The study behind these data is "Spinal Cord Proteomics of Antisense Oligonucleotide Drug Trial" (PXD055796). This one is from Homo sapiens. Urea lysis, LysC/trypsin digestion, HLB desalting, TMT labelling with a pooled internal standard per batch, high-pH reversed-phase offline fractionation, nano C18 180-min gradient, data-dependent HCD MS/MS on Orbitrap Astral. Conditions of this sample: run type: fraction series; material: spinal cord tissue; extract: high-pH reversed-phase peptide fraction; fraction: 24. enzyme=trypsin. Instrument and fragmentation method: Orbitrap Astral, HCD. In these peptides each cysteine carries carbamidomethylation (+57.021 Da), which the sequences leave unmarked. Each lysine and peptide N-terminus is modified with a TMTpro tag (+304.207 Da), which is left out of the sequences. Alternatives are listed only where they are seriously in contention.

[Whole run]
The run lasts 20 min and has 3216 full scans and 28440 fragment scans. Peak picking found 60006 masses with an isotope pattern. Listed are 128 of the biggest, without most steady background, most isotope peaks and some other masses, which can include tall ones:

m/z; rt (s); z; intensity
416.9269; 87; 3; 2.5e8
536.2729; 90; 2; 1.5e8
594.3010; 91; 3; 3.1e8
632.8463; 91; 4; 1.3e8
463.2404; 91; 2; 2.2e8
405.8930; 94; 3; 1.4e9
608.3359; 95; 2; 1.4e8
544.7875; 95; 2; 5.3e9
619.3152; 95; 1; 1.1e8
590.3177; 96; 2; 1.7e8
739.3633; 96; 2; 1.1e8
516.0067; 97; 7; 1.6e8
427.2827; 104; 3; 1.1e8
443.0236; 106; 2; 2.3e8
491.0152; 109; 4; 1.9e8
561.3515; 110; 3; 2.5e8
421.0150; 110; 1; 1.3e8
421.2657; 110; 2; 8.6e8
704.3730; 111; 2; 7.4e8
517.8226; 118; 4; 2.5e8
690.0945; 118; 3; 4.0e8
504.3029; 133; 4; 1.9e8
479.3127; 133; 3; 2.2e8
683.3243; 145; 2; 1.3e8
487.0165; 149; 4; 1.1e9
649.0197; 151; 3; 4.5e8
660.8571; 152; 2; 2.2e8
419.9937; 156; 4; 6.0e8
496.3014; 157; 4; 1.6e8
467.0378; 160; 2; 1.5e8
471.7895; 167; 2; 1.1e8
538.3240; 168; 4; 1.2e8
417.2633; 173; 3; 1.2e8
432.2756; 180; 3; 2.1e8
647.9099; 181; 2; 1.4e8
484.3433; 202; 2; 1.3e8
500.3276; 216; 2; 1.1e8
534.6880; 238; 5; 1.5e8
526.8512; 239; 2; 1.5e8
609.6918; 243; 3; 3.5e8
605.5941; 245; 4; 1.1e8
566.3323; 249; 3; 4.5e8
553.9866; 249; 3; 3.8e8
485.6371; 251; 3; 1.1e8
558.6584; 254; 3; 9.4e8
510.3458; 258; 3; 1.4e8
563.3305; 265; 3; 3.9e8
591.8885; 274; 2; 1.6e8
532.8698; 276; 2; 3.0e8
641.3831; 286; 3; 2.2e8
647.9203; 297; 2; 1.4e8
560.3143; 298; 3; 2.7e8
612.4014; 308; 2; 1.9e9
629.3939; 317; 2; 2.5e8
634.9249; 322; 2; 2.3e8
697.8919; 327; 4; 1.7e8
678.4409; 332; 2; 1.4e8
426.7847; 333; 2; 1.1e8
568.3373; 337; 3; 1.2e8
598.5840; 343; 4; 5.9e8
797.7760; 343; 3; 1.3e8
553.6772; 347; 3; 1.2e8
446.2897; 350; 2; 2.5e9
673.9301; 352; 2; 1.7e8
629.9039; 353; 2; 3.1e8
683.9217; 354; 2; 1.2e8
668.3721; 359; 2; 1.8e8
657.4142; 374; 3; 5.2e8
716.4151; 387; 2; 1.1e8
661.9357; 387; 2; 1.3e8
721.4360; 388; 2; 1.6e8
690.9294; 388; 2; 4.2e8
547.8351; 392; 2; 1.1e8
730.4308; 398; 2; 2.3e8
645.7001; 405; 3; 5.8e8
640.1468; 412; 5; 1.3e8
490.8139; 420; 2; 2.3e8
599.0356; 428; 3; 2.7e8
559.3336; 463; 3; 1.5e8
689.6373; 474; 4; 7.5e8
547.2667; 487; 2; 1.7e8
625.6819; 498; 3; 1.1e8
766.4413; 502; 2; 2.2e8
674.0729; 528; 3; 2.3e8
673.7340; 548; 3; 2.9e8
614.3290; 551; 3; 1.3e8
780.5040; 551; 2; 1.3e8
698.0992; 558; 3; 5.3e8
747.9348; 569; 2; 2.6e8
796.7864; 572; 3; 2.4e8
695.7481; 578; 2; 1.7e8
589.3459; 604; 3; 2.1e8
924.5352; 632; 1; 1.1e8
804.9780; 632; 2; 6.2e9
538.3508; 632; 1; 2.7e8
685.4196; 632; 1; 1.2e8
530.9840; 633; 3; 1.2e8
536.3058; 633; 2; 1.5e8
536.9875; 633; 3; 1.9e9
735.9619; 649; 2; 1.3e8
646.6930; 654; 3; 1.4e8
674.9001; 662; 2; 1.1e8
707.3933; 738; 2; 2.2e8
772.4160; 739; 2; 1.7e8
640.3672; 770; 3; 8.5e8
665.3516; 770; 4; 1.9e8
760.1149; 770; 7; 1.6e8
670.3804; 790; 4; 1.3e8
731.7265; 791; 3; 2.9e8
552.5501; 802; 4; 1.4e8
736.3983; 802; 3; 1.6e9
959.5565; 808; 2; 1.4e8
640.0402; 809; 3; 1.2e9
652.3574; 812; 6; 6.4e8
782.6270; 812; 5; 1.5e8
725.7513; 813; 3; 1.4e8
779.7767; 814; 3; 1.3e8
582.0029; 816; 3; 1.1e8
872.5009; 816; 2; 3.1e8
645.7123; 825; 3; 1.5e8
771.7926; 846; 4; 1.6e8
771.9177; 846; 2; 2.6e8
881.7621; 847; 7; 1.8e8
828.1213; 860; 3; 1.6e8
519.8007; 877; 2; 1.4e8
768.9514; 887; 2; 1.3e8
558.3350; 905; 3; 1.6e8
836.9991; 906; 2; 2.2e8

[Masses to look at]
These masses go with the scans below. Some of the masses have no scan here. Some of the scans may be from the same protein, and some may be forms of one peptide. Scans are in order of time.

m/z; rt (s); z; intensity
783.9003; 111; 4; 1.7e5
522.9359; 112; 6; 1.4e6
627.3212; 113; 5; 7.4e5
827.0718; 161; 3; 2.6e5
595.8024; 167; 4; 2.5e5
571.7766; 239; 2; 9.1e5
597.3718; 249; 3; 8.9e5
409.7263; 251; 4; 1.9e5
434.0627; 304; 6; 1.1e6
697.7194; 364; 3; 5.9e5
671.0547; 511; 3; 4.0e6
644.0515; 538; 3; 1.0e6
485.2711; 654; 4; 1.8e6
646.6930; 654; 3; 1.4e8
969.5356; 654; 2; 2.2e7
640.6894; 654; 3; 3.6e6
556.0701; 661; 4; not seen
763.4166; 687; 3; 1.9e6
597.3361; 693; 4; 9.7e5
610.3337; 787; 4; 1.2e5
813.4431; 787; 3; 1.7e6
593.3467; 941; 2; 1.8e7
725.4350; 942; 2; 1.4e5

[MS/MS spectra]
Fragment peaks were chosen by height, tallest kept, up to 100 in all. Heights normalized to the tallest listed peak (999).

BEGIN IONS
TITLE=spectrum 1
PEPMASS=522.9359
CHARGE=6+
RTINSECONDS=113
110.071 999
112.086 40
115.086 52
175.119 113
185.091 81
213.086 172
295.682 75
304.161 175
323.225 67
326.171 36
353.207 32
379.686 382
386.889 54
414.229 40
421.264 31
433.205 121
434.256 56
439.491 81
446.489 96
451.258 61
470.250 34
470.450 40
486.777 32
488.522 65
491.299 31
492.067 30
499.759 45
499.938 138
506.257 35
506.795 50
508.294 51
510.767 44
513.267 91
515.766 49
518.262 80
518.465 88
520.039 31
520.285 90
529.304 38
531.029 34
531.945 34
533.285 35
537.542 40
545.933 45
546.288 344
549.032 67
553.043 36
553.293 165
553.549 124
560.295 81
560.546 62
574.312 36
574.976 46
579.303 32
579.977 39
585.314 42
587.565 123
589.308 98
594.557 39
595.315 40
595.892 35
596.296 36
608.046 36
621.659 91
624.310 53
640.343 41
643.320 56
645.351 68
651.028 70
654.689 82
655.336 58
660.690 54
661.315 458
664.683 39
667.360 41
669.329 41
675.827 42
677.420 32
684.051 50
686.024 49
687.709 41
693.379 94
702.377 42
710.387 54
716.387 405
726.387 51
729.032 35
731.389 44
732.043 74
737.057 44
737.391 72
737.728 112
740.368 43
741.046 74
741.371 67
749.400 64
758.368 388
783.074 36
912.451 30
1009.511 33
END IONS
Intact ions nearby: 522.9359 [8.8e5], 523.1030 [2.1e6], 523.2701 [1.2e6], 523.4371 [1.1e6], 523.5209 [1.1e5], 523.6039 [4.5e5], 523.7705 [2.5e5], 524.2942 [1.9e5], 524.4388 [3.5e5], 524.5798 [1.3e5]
Matched peaks: y1 175.119, y2 304.161, y3 433.205, y4 546.288, y5 661.315, y6 758.368, y6(2+) 379.686, y11(2+) 675.827, y13(3+) 545.933, b1 434.256, b2(2+) 295.682, b5(2+) 451.258, b6(2+) 529.304, b6(3+) 353.207, b10(2+) 749.400, b10(3+) 499.938, b15(3+) 693.379, b7-NH3(2+) 585.314, int PD-CO 185.091, int PD 213.086, int EPV 326.171, immonium H 110.071, immonium R-NH3 112.086
Candidate peptides:
  ERPVDREPVDREPVVCHPDLEER, probability 99%

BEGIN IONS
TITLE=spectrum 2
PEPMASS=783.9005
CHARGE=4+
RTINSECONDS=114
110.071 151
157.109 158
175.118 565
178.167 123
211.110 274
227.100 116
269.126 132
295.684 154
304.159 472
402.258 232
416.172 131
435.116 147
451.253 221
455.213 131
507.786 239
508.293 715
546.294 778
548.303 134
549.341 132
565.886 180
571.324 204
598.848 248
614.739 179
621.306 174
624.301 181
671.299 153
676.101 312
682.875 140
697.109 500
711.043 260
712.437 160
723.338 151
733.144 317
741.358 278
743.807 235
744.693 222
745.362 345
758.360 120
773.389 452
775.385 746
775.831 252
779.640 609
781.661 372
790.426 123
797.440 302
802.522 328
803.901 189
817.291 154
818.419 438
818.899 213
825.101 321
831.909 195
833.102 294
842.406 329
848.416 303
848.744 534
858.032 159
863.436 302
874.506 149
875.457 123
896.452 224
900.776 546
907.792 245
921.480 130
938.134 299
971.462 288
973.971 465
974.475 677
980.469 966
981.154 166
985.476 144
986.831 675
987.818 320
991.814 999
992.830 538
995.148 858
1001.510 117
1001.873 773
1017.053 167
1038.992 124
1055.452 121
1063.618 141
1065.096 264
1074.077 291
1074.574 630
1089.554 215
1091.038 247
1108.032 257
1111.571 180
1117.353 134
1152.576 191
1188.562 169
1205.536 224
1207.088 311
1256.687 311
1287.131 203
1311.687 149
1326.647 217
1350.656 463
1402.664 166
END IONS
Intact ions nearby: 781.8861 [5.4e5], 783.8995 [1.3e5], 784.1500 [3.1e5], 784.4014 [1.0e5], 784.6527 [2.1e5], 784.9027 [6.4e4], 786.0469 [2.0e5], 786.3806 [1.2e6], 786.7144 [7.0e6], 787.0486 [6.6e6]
Same neutral mass as scan 1, in a different charge state and at about the same time. Recurring here: scan 1's b2(2+), b5(2+), y1, y2, y4 and y6.
Matched peaks: y1 175.118, y2 304.159, y4 546.294, y6 758.360, y8 1055.452, y11 1350.656, y16(2+) 973.971, y18(3+) 744.693, y21(3+) 848.416, b2(2+) 295.684, b5(2+) 451.253, b22(3+) 986.831, y1-H2O 157.109, y3-NH3 416.172, y18-NH3(2+) 1108.032, b9-H2O(2+) 682.875, prec-NH3(4+) 779.640, immonium H 110.071, y21(3+) 13C 848.744, y16(2+) 13C 974.475
Candidate peptides:
  ERPVDREPVDREPVVCHPDLEER, probability 90%

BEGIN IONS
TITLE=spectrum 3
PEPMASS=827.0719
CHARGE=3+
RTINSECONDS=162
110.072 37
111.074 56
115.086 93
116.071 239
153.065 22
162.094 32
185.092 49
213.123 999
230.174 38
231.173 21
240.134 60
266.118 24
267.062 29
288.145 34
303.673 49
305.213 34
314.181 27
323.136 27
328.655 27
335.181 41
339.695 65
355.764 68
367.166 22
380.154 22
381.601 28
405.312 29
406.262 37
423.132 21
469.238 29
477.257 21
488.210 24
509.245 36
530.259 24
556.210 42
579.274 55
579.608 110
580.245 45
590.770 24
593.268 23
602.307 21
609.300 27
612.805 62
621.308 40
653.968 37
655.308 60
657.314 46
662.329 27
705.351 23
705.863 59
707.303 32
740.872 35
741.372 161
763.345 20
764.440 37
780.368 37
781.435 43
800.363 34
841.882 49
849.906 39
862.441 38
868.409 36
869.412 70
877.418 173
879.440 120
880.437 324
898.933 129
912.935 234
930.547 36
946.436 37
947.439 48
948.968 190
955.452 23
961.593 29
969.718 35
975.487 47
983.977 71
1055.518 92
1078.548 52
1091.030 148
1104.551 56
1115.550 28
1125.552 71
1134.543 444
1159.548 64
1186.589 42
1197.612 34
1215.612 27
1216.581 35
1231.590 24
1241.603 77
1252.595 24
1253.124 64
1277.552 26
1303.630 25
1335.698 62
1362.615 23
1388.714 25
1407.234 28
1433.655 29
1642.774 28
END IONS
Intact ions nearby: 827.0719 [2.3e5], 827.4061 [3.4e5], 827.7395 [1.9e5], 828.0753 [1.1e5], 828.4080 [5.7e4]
Matched peaks: y1 116.071, y2 213.123, b1 406.262, b6 879.440, b8 1104.551, b9 1241.603, b9(2+) 621.308, b11(2+) 705.351, b12(2+) 740.872, b15(2+) 877.418, b16(2+) 912.935, b18(2+) 983.977, b15-H2O(2+) 868.409, int PAA 240.134, int PQHPAA 602.307, immonium H 110.072, intact tag 305.213
Candidate peptides:
  TEAASDPQHPAASEGAAAAAASPP, probability 90%

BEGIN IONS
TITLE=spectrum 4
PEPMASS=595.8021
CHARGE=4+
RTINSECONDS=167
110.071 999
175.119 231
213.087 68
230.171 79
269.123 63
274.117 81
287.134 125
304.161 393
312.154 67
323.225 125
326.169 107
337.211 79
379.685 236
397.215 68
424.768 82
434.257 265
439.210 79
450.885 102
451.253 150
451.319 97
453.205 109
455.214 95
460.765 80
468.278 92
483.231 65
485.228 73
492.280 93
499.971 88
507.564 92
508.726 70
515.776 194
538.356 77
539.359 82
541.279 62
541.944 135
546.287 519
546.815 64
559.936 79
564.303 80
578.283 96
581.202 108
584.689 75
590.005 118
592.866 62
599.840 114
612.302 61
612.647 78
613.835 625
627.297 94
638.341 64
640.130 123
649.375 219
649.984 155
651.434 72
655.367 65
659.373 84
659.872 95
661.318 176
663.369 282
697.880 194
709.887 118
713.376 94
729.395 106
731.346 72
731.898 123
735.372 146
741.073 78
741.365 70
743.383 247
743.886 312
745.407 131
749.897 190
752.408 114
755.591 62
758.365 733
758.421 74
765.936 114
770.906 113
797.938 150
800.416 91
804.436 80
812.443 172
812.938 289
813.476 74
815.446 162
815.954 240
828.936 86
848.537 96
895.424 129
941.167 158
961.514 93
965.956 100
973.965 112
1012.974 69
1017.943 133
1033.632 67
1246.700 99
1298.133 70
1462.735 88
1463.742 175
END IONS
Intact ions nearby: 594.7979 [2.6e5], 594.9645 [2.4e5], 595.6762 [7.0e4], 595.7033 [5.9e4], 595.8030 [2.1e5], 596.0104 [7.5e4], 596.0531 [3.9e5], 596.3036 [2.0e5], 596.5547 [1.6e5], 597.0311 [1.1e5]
Against scan 1, this peptide measures about 752.39 Da lighter. Recurring here: that scan's b1, y1, y2, y4, y5, y6 and y6(2+).
Matched peaks: y1 175.119, y2 304.161, y4 546.287, y5 661.318, y6 758.365, y6(2+) 379.685, y7 895.424, y10(2+) 627.297, y11(3+) 450.885, y16(2+) 973.965, b1 434.257, b4 745.407, b5(2+) 451.253, b6(2+) 515.776, b7(2+) 564.303, b8(2+) 613.835, b9(2+) 663.369, b10(2+) 743.383, b13(3+) 612.302, y2-NH3 287.134, y7-H2O(2+) 439.210, y12-H2O(2+) 731.346, int PD 213.087, int PVD 312.154, int EPV 326.169, int PDLE 455.214, immonium H 110.071, b10(2+) 13C 743.886
Candidate peptides:
  EPVDREPVVCHPDLEER, probability 99%

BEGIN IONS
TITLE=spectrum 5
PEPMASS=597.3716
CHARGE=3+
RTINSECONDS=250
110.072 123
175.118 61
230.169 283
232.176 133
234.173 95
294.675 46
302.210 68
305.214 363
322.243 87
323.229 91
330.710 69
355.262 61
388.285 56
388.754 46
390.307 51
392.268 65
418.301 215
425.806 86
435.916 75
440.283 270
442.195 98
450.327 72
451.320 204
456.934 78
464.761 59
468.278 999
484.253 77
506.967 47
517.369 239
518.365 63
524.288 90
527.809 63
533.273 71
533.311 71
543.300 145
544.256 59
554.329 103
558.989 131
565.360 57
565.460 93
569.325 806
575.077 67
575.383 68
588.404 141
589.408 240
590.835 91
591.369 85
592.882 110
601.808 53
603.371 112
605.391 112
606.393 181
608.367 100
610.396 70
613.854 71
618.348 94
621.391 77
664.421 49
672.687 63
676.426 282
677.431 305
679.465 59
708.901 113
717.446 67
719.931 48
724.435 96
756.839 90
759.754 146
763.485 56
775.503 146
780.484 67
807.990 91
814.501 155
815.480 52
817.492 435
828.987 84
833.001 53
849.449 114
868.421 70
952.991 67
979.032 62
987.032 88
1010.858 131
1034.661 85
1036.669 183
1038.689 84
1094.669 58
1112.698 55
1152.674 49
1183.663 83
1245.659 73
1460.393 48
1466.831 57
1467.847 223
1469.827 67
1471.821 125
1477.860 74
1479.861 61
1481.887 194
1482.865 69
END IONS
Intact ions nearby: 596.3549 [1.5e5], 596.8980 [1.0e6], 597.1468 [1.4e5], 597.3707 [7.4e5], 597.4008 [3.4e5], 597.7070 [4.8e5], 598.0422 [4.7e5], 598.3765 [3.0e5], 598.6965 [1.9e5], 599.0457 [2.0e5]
Matched peaks: y1 451.320, y3 724.435, b2(2+) 425.806, b5(2+) 613.854, prec-H2O(3+) 591.369, intact tag 305.214
Candidate peptides:
  KLSECLK, probability 90%

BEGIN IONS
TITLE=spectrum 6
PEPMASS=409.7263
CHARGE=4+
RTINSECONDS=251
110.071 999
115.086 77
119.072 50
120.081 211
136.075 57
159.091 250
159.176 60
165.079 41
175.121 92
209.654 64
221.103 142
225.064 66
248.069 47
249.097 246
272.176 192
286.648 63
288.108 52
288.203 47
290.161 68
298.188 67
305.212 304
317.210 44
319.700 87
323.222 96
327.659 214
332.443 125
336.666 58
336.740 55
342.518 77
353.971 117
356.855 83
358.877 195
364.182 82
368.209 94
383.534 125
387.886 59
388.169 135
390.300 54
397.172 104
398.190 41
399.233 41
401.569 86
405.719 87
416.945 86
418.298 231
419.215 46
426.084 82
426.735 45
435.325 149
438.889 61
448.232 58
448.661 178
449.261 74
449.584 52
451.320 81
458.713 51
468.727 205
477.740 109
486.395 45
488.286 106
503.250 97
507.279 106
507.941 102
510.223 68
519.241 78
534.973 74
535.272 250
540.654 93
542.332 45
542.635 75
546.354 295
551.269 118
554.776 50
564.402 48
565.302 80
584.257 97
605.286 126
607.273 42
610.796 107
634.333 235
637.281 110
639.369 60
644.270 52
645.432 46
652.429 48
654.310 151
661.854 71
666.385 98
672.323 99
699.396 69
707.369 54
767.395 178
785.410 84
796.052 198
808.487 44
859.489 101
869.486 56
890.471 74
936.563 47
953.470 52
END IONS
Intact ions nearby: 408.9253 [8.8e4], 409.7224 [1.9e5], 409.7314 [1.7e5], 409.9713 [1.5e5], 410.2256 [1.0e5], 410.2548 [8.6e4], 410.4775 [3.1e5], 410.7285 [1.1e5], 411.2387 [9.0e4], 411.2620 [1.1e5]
Matched peaks: -
Candidate peptides: none found

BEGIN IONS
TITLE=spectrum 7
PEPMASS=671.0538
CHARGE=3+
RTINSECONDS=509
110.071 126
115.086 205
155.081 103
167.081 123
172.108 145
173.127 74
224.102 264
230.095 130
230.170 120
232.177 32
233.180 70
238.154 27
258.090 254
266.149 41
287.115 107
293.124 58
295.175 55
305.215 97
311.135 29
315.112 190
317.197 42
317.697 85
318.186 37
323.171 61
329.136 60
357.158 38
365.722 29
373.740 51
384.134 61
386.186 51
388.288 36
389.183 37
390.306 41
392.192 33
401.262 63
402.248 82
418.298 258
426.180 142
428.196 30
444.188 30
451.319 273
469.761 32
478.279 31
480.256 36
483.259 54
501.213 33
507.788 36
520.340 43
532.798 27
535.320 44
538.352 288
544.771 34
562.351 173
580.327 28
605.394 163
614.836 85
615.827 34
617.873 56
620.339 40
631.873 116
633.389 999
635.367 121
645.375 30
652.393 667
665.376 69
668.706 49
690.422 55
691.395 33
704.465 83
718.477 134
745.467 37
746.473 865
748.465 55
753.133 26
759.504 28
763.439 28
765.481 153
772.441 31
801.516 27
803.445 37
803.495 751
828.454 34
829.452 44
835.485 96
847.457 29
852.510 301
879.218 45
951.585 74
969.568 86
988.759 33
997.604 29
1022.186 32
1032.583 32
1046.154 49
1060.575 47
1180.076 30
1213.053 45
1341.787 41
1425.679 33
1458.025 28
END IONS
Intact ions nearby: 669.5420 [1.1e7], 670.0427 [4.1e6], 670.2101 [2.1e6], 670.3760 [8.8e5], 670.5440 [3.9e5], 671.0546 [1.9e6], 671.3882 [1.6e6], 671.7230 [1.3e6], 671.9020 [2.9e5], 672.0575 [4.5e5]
Matched peaks: y1 451.319, y2 538.352, y3 652.393, y4 765.481, y5 852.510, y6 951.585, b1 418.298, b3 562.351, b4 633.389, b5 746.473, b6 803.495, b8 1060.575, y2-H2O 520.340, y3-NH3 635.367, y3-H2O(2+) 317.697, y3-NH3(2+) 318.186, y5-NH3 835.485, a1 390.306, a4 605.394, a5 718.477, a8 1032.583, prec-NH3(3+) 665.376, int GP 155.081, int PC-CO 230.095, int PC 258.090, int GPC 315.112, int PCV 357.158, int IGPC 428.196, int PCVS 444.188, intact tag 305.215
Candidate peptides:
  ISGAIGPCVSLNSK, probability 99%

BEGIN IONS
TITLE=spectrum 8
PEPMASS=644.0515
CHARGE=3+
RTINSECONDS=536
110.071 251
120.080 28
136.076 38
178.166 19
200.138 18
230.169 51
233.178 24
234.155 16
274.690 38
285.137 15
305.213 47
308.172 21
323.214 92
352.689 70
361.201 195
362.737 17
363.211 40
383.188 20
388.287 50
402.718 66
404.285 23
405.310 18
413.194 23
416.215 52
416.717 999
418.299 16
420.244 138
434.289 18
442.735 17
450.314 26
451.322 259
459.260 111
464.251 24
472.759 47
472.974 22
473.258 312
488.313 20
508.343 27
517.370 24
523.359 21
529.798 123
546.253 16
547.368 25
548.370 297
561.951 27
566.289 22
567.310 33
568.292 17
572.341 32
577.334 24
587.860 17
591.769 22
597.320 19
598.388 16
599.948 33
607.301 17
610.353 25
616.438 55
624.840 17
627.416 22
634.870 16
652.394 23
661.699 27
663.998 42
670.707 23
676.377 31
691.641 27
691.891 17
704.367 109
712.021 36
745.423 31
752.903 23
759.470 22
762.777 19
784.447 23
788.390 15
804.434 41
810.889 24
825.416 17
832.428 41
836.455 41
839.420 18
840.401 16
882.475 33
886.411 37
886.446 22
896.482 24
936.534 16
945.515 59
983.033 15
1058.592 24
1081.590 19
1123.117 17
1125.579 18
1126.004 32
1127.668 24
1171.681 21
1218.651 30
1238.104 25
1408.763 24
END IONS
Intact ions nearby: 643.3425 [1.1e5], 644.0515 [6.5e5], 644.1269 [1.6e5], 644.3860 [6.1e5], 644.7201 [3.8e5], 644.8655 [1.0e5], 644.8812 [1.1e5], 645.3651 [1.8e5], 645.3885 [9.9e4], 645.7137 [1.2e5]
Matched peaks: y1 451.322, y2 548.370, y2(2+) 274.690, y3(2+) 323.214, y4 759.470, b1 420.244, b2 567.310, b3 704.367, b3(2+) 352.689, b4 832.428, b4(2+) 416.717, b5 945.515, b5(2+) 473.258, b6 1058.592, b6(2+) 529.798, b7 1171.681, b9(2+) 691.891, y1-NH3 434.289, y3-H2O 627.416, b5-H2O(2+) 464.251, b7-H2O(2+) 577.334, a3 676.377, a4 804.434, int FH 285.137, int FHQ 413.194, immonium H 110.071, immonium F 120.080, intact tag 305.213
Candidate peptides:
  DFHQLLLNPPK, probability 99%

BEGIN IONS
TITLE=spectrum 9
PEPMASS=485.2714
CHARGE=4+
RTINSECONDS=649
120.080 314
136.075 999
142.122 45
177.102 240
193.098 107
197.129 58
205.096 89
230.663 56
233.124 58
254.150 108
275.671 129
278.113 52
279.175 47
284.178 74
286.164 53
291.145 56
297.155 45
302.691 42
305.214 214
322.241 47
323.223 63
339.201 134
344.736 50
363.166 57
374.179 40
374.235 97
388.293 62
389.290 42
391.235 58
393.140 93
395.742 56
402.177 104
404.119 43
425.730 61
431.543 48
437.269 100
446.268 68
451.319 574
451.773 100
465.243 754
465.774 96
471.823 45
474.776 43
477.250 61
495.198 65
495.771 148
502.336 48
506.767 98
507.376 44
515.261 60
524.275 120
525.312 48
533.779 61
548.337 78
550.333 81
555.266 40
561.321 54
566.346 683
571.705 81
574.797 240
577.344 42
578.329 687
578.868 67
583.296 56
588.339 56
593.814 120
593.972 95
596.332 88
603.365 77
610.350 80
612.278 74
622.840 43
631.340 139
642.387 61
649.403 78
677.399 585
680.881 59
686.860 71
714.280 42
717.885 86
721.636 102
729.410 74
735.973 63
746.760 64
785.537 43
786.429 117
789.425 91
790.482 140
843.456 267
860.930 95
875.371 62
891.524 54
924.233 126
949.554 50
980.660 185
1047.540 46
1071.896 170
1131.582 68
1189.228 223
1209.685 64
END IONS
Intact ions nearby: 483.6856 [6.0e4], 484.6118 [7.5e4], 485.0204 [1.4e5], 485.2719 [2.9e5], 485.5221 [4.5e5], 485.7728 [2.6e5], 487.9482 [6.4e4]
Matched peaks: y1 451.319, y2 566.346, y3 729.410, y4 786.429, y5 843.456, y6(2+) 495.771, y7 1047.540, y7(2+) 524.275, y8(2+) 574.797, y9(2+) 631.340, y10(2+) 680.881, b1 465.243, b2 578.329, b3 677.399, b4 790.482, b5 891.524, y2-H2O 548.337, y7-H2O(2+) 515.261, a2 550.333, a3 649.403, int GF-CO 177.102, int GF 205.096, int GGY 278.113, int TGFG 363.166, int GGYD 393.140, immonium F 120.080, immonium Y 136.075, intact tag 305.214
Candidate peptides:
  CLVLTGFGGYDK, probability 99%

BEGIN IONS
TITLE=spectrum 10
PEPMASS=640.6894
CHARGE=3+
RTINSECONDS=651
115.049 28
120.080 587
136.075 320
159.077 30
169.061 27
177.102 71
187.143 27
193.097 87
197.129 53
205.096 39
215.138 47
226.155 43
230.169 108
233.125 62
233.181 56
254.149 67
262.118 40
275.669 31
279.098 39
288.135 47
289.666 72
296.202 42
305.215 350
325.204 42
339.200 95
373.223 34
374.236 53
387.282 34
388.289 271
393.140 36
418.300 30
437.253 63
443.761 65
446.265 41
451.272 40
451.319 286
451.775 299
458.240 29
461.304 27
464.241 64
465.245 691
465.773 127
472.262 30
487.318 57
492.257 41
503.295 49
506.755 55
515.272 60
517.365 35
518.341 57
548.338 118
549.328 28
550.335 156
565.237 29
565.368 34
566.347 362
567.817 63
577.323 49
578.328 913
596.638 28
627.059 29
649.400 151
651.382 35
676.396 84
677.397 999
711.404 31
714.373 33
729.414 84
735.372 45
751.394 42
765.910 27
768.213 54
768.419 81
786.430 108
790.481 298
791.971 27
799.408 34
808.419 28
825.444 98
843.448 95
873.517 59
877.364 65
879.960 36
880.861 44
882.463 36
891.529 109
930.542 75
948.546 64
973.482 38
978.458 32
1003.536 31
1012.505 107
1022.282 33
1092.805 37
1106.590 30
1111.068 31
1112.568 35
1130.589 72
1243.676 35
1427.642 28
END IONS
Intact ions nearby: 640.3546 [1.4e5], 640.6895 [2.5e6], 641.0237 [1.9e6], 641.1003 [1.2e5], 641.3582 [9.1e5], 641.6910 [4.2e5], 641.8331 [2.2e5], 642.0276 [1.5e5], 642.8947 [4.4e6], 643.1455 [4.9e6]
Matched peaks: -
Candidate peptides: unknown

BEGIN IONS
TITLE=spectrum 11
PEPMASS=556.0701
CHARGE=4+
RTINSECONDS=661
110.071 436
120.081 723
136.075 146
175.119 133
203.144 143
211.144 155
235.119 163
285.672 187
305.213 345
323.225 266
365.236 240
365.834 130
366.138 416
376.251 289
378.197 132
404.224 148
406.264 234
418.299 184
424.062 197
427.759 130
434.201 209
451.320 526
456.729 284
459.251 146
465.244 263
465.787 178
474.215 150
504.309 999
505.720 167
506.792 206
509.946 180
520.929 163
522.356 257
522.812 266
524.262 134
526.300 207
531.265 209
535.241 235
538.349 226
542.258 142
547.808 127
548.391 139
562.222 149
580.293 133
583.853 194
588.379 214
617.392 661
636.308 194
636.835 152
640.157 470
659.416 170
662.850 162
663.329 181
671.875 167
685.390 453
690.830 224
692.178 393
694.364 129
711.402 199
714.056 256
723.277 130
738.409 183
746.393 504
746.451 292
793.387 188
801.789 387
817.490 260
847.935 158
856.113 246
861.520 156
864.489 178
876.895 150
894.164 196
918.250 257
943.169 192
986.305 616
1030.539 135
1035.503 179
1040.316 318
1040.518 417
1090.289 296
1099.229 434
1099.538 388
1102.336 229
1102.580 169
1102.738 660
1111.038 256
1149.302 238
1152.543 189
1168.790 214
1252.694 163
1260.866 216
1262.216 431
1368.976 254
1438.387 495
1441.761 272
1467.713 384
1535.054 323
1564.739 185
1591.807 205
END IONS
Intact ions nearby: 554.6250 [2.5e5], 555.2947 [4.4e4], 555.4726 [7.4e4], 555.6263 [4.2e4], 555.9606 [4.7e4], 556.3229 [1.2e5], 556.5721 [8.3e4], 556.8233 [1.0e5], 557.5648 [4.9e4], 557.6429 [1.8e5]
Matched peaks: y1 451.320, y2 588.379, y3 659.416, y4 746.451, y5 817.490, y6(2+) 465.787, y7(2+) 522.812, y11(2+) 746.393, b1 376.251, b2 504.309, b3 617.392, immonium H 110.071, immonium F 120.081, intact tag 305.213
Candidate peptides:
  AQIINDAFNLASAHK, probability 99%

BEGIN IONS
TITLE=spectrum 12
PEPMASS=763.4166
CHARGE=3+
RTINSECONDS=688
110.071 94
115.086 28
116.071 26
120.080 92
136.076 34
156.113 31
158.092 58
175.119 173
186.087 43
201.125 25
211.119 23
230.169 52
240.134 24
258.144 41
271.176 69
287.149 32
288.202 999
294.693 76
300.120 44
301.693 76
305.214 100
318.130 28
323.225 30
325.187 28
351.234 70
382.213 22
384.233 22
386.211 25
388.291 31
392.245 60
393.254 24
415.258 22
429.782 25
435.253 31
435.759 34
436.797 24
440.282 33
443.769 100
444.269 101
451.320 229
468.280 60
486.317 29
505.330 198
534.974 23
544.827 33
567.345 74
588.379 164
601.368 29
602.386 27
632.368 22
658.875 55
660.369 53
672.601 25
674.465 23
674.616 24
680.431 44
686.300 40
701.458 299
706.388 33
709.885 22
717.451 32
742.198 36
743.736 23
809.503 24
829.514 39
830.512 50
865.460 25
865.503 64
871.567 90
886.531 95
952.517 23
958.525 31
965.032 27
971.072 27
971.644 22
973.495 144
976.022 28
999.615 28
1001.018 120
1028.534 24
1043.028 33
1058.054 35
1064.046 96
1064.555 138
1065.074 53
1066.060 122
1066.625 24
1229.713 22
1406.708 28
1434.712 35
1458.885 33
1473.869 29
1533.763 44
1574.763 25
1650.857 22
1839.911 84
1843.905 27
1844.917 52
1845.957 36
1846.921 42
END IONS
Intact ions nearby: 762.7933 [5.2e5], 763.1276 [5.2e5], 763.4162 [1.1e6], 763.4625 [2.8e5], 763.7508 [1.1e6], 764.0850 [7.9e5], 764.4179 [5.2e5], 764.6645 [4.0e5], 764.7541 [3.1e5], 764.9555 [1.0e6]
Matched peaks: y1 175.119, y2 288.202, y6 660.369, y9 973.495, b1 468.280, b2 567.345, b3 680.431, b5 865.503, b12(2+) 865.460, b15(2+) 1001.018, y1-NH3 158.092, y2-NH3 271.176, y3-NH3 386.211, y12-NH3 1406.708, a1 440.282, int TVG-H2O 240.134, int TVG 258.144, int SET-H2O 300.120, int SET 318.130, immonium F 120.080, immonium Y 136.076, intact tag 305.214
Candidate peptides:
  YVLQGFFRPSETVGDLR, probability 99%

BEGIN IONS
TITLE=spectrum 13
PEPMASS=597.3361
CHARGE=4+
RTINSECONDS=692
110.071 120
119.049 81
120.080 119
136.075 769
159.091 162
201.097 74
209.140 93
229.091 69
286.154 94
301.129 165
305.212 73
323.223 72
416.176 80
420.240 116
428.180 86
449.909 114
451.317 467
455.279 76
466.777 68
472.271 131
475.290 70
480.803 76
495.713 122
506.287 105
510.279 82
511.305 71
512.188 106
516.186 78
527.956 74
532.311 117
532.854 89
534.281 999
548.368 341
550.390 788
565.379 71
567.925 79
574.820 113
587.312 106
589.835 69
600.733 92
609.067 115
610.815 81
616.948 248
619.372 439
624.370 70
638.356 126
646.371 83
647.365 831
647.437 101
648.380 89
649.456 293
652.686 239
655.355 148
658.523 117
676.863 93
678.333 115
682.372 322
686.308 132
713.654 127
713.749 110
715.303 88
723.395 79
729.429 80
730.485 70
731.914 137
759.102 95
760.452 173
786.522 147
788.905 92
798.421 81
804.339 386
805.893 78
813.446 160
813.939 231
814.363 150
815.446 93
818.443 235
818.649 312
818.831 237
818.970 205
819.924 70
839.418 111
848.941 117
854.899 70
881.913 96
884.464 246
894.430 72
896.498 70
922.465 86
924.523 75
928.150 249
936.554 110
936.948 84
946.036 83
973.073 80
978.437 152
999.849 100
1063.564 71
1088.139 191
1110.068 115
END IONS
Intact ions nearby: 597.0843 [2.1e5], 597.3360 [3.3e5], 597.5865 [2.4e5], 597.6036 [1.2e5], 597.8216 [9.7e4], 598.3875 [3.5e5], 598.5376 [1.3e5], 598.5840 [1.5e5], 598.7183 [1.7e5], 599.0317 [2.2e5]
Matched peaks: y1 451.317, y2 550.390, y3 649.456, y4 786.522, y5(2+) 475.290, y6(2+) 532.311, y8(2+) 682.372, y9(2+) 731.914, y10(2+) 813.446, b1 420.240, b2 534.281, b3 647.365, b4 760.452, y5-NH3(2+) 466.777, y9-NH3(2+) 723.395, a2 506.287, a3 619.372, immonium H 110.071, immonium Y 136.075, immonium W 159.091, intact tag 305.212
Candidate peptides:
  DNLLYVWNNYHVVK as its M+1 isotope, probability 99%

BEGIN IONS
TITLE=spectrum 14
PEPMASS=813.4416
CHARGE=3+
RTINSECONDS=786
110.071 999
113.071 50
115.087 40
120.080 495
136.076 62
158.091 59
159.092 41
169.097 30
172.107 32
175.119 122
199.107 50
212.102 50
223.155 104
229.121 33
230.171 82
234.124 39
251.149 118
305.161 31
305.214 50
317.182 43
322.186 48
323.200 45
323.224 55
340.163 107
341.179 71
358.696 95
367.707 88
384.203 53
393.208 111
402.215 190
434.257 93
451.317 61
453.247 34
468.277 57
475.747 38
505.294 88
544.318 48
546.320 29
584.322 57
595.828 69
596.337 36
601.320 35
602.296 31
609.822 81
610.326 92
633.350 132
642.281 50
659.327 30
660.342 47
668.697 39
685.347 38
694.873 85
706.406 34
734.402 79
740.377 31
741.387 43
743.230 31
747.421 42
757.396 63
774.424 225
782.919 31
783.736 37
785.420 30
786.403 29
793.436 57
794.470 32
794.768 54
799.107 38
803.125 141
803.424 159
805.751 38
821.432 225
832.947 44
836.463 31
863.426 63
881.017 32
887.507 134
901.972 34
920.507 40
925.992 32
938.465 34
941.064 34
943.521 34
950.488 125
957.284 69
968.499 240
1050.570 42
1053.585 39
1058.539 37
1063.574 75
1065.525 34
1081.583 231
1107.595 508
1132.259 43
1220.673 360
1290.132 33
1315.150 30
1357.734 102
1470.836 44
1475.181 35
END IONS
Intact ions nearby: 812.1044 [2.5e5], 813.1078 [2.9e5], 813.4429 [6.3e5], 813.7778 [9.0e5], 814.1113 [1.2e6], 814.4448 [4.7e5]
Matched peaks: y1 175.119, y2 322.186, y6 774.424, y7 887.507, y8 1050.570, y9 1107.595, y10 1220.673, y11 1357.734, y12 1470.836, b1 434.257, b2 505.294, b3 633.350, b4 734.402, b5 821.432, b6 968.499, b7 1081.583, b8(2+) 609.822, b10(2+) 694.873, b12(2+) 832.947, y1-NH3 158.091, y2-NH3 305.161, y5-NH3 660.342, y6-NH3 757.396, b5-H2O 803.424, b6-H2O 950.488, b7-H2O 1063.574, b8-NH3(2+) 601.320, a4 706.406, a5 793.436, a7 1053.585, int PN 212.102, int LH-CO 223.155, int LH 251.149, int PNQ 340.163, int LPNQ 453.247, immonium H 110.071, immonium F 120.080, immonium Y 136.076, intact tag 305.214, b8(2+) 13C 610.326
Candidate peptides:
  EAQTSFLHLGYLPNQLFR, probability 99%

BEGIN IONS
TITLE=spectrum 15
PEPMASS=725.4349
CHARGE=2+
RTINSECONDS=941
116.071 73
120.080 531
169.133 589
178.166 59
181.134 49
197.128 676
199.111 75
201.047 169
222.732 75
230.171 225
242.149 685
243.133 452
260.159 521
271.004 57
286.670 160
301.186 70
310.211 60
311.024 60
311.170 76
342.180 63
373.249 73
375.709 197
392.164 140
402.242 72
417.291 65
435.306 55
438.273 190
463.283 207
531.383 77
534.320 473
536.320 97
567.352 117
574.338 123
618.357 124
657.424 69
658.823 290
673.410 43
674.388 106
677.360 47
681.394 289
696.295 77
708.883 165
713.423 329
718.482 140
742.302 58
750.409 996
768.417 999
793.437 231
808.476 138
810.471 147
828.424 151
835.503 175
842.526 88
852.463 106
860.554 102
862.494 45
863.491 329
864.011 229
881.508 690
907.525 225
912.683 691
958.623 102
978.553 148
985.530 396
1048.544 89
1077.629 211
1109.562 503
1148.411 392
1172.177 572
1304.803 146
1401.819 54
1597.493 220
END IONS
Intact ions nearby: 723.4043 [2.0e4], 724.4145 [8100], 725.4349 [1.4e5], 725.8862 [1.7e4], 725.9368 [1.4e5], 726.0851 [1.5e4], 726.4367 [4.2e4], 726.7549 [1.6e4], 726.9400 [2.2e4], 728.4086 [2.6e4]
Matched peaks: y2 260.159, y3 373.249, b2 463.283, b3 534.320, b4 681.394, b5 768.417, b6 881.508, b7 978.553, b8 1077.629, y2-H2O 242.149, y2-NH3 243.133, b5-H2O 750.409, b6-H2O 863.491, int IPV 310.211, int PVIQ 438.273, immonium F 120.080
Candidate peptides:
  TGAFSIPVIQI, probability 99%

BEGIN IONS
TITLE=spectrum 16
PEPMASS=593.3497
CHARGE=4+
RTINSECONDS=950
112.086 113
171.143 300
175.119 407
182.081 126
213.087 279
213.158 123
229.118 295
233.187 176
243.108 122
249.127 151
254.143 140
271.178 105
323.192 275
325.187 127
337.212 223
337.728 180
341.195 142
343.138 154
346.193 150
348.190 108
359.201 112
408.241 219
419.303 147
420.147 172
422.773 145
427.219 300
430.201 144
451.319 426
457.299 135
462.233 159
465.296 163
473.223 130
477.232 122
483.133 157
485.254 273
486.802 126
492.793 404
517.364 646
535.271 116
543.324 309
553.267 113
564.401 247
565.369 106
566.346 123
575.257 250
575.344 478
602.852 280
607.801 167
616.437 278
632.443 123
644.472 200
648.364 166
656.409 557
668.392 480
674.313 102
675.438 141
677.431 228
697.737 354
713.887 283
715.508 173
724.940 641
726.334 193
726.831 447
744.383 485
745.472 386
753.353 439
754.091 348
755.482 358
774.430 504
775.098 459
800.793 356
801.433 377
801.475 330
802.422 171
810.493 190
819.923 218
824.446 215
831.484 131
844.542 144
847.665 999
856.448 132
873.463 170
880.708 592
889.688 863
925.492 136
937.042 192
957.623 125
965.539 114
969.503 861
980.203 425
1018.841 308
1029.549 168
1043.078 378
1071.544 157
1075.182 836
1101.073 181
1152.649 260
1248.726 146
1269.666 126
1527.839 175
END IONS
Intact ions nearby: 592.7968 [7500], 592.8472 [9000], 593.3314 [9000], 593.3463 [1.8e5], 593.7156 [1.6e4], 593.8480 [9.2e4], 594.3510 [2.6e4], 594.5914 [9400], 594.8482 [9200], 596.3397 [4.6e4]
Matched peaks: y1 175.119, y3 359.201, y5 543.324, y6 656.409, y7 755.482, y15 1527.839, b2 517.364, b3 616.437, b4 745.472, y3-H2O 341.195, immonium R-NH3 112.086
Candidate peptides:
  IVVEPPDAAAFTVVLLAPSR as its M+1 isotope, probability 90%

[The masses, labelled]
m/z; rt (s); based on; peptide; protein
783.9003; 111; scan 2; ERPVDREPVDREPVVCHPDLEER; ASPSCR1
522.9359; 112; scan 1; ERPVDREPVDREPVVCHPDLEER; ASPSCR1
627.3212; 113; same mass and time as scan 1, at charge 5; ERPVDREPVDREPVVCHPDLEER; ASPSCR1
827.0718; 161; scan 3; TEAASDPQHPAASEGAAAAAASPP; VAT1
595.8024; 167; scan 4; EPVDREPVVCHPDLEER; ASPSCR1
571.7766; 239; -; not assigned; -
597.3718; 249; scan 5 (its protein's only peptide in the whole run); KLSECLK; BAX (rests on one peptide)
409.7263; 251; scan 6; not assigned; -
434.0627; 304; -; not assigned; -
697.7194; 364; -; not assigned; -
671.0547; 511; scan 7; ISGAIGPCVSLNSK; SEC23A
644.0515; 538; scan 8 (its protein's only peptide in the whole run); DFHQLLLNPPK; PPP6R2 (rests on one peptide)
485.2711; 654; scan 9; CLVLTGFGGYDK; VAT1
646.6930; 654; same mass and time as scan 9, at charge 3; CLVLTGFGGYDK; VAT1
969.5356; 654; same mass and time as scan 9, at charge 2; CLVLTGFGGYDK; VAT1
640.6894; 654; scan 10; not assigned; -
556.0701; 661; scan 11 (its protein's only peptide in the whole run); AQIINDAFNLASAHK; ANPEP (rests on one peptide)
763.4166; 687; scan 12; YVLQGFFRPSETVGDLR; ASPSCR1
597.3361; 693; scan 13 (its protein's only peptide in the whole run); DNLLYVWNNYHVVK as its M+1 isotope; ADGRL3 (rests on one peptide)
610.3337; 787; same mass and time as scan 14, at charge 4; EAQTSFLHLGYLPNQLFR; DDX1
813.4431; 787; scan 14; EAQTSFLHLGYLPNQLFR; DDX1
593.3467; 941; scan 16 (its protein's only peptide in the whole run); IVVEPPDAAAFTVVLLAPSR as its M+1 isotope; RASGRF2 (rests on one peptide)
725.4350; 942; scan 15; TGAFSIPVIQI; DDX1

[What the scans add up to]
- Scans 1, 2, 4 and 12: 3 peptides of Tether containing UBX domain for GLUT4 (ASPSCR1, Q9BZE9). These scans cover residues 310-332 and 401-417 of its 553 residues.
- Scans 3 and 9: 2 peptides of Synaptic vesicle membrane protein VAT-1 homolog (VAT1, Q99536). These scans cover residues 23-46 and 50-61 of its 393 residues.
- Scans 14 and 15: 2 peptides of ATP-dependent RNA helicase DDX1 (DDX1, Q92499). These scans cover residues 53-63 and 721-738 of its 740 residues.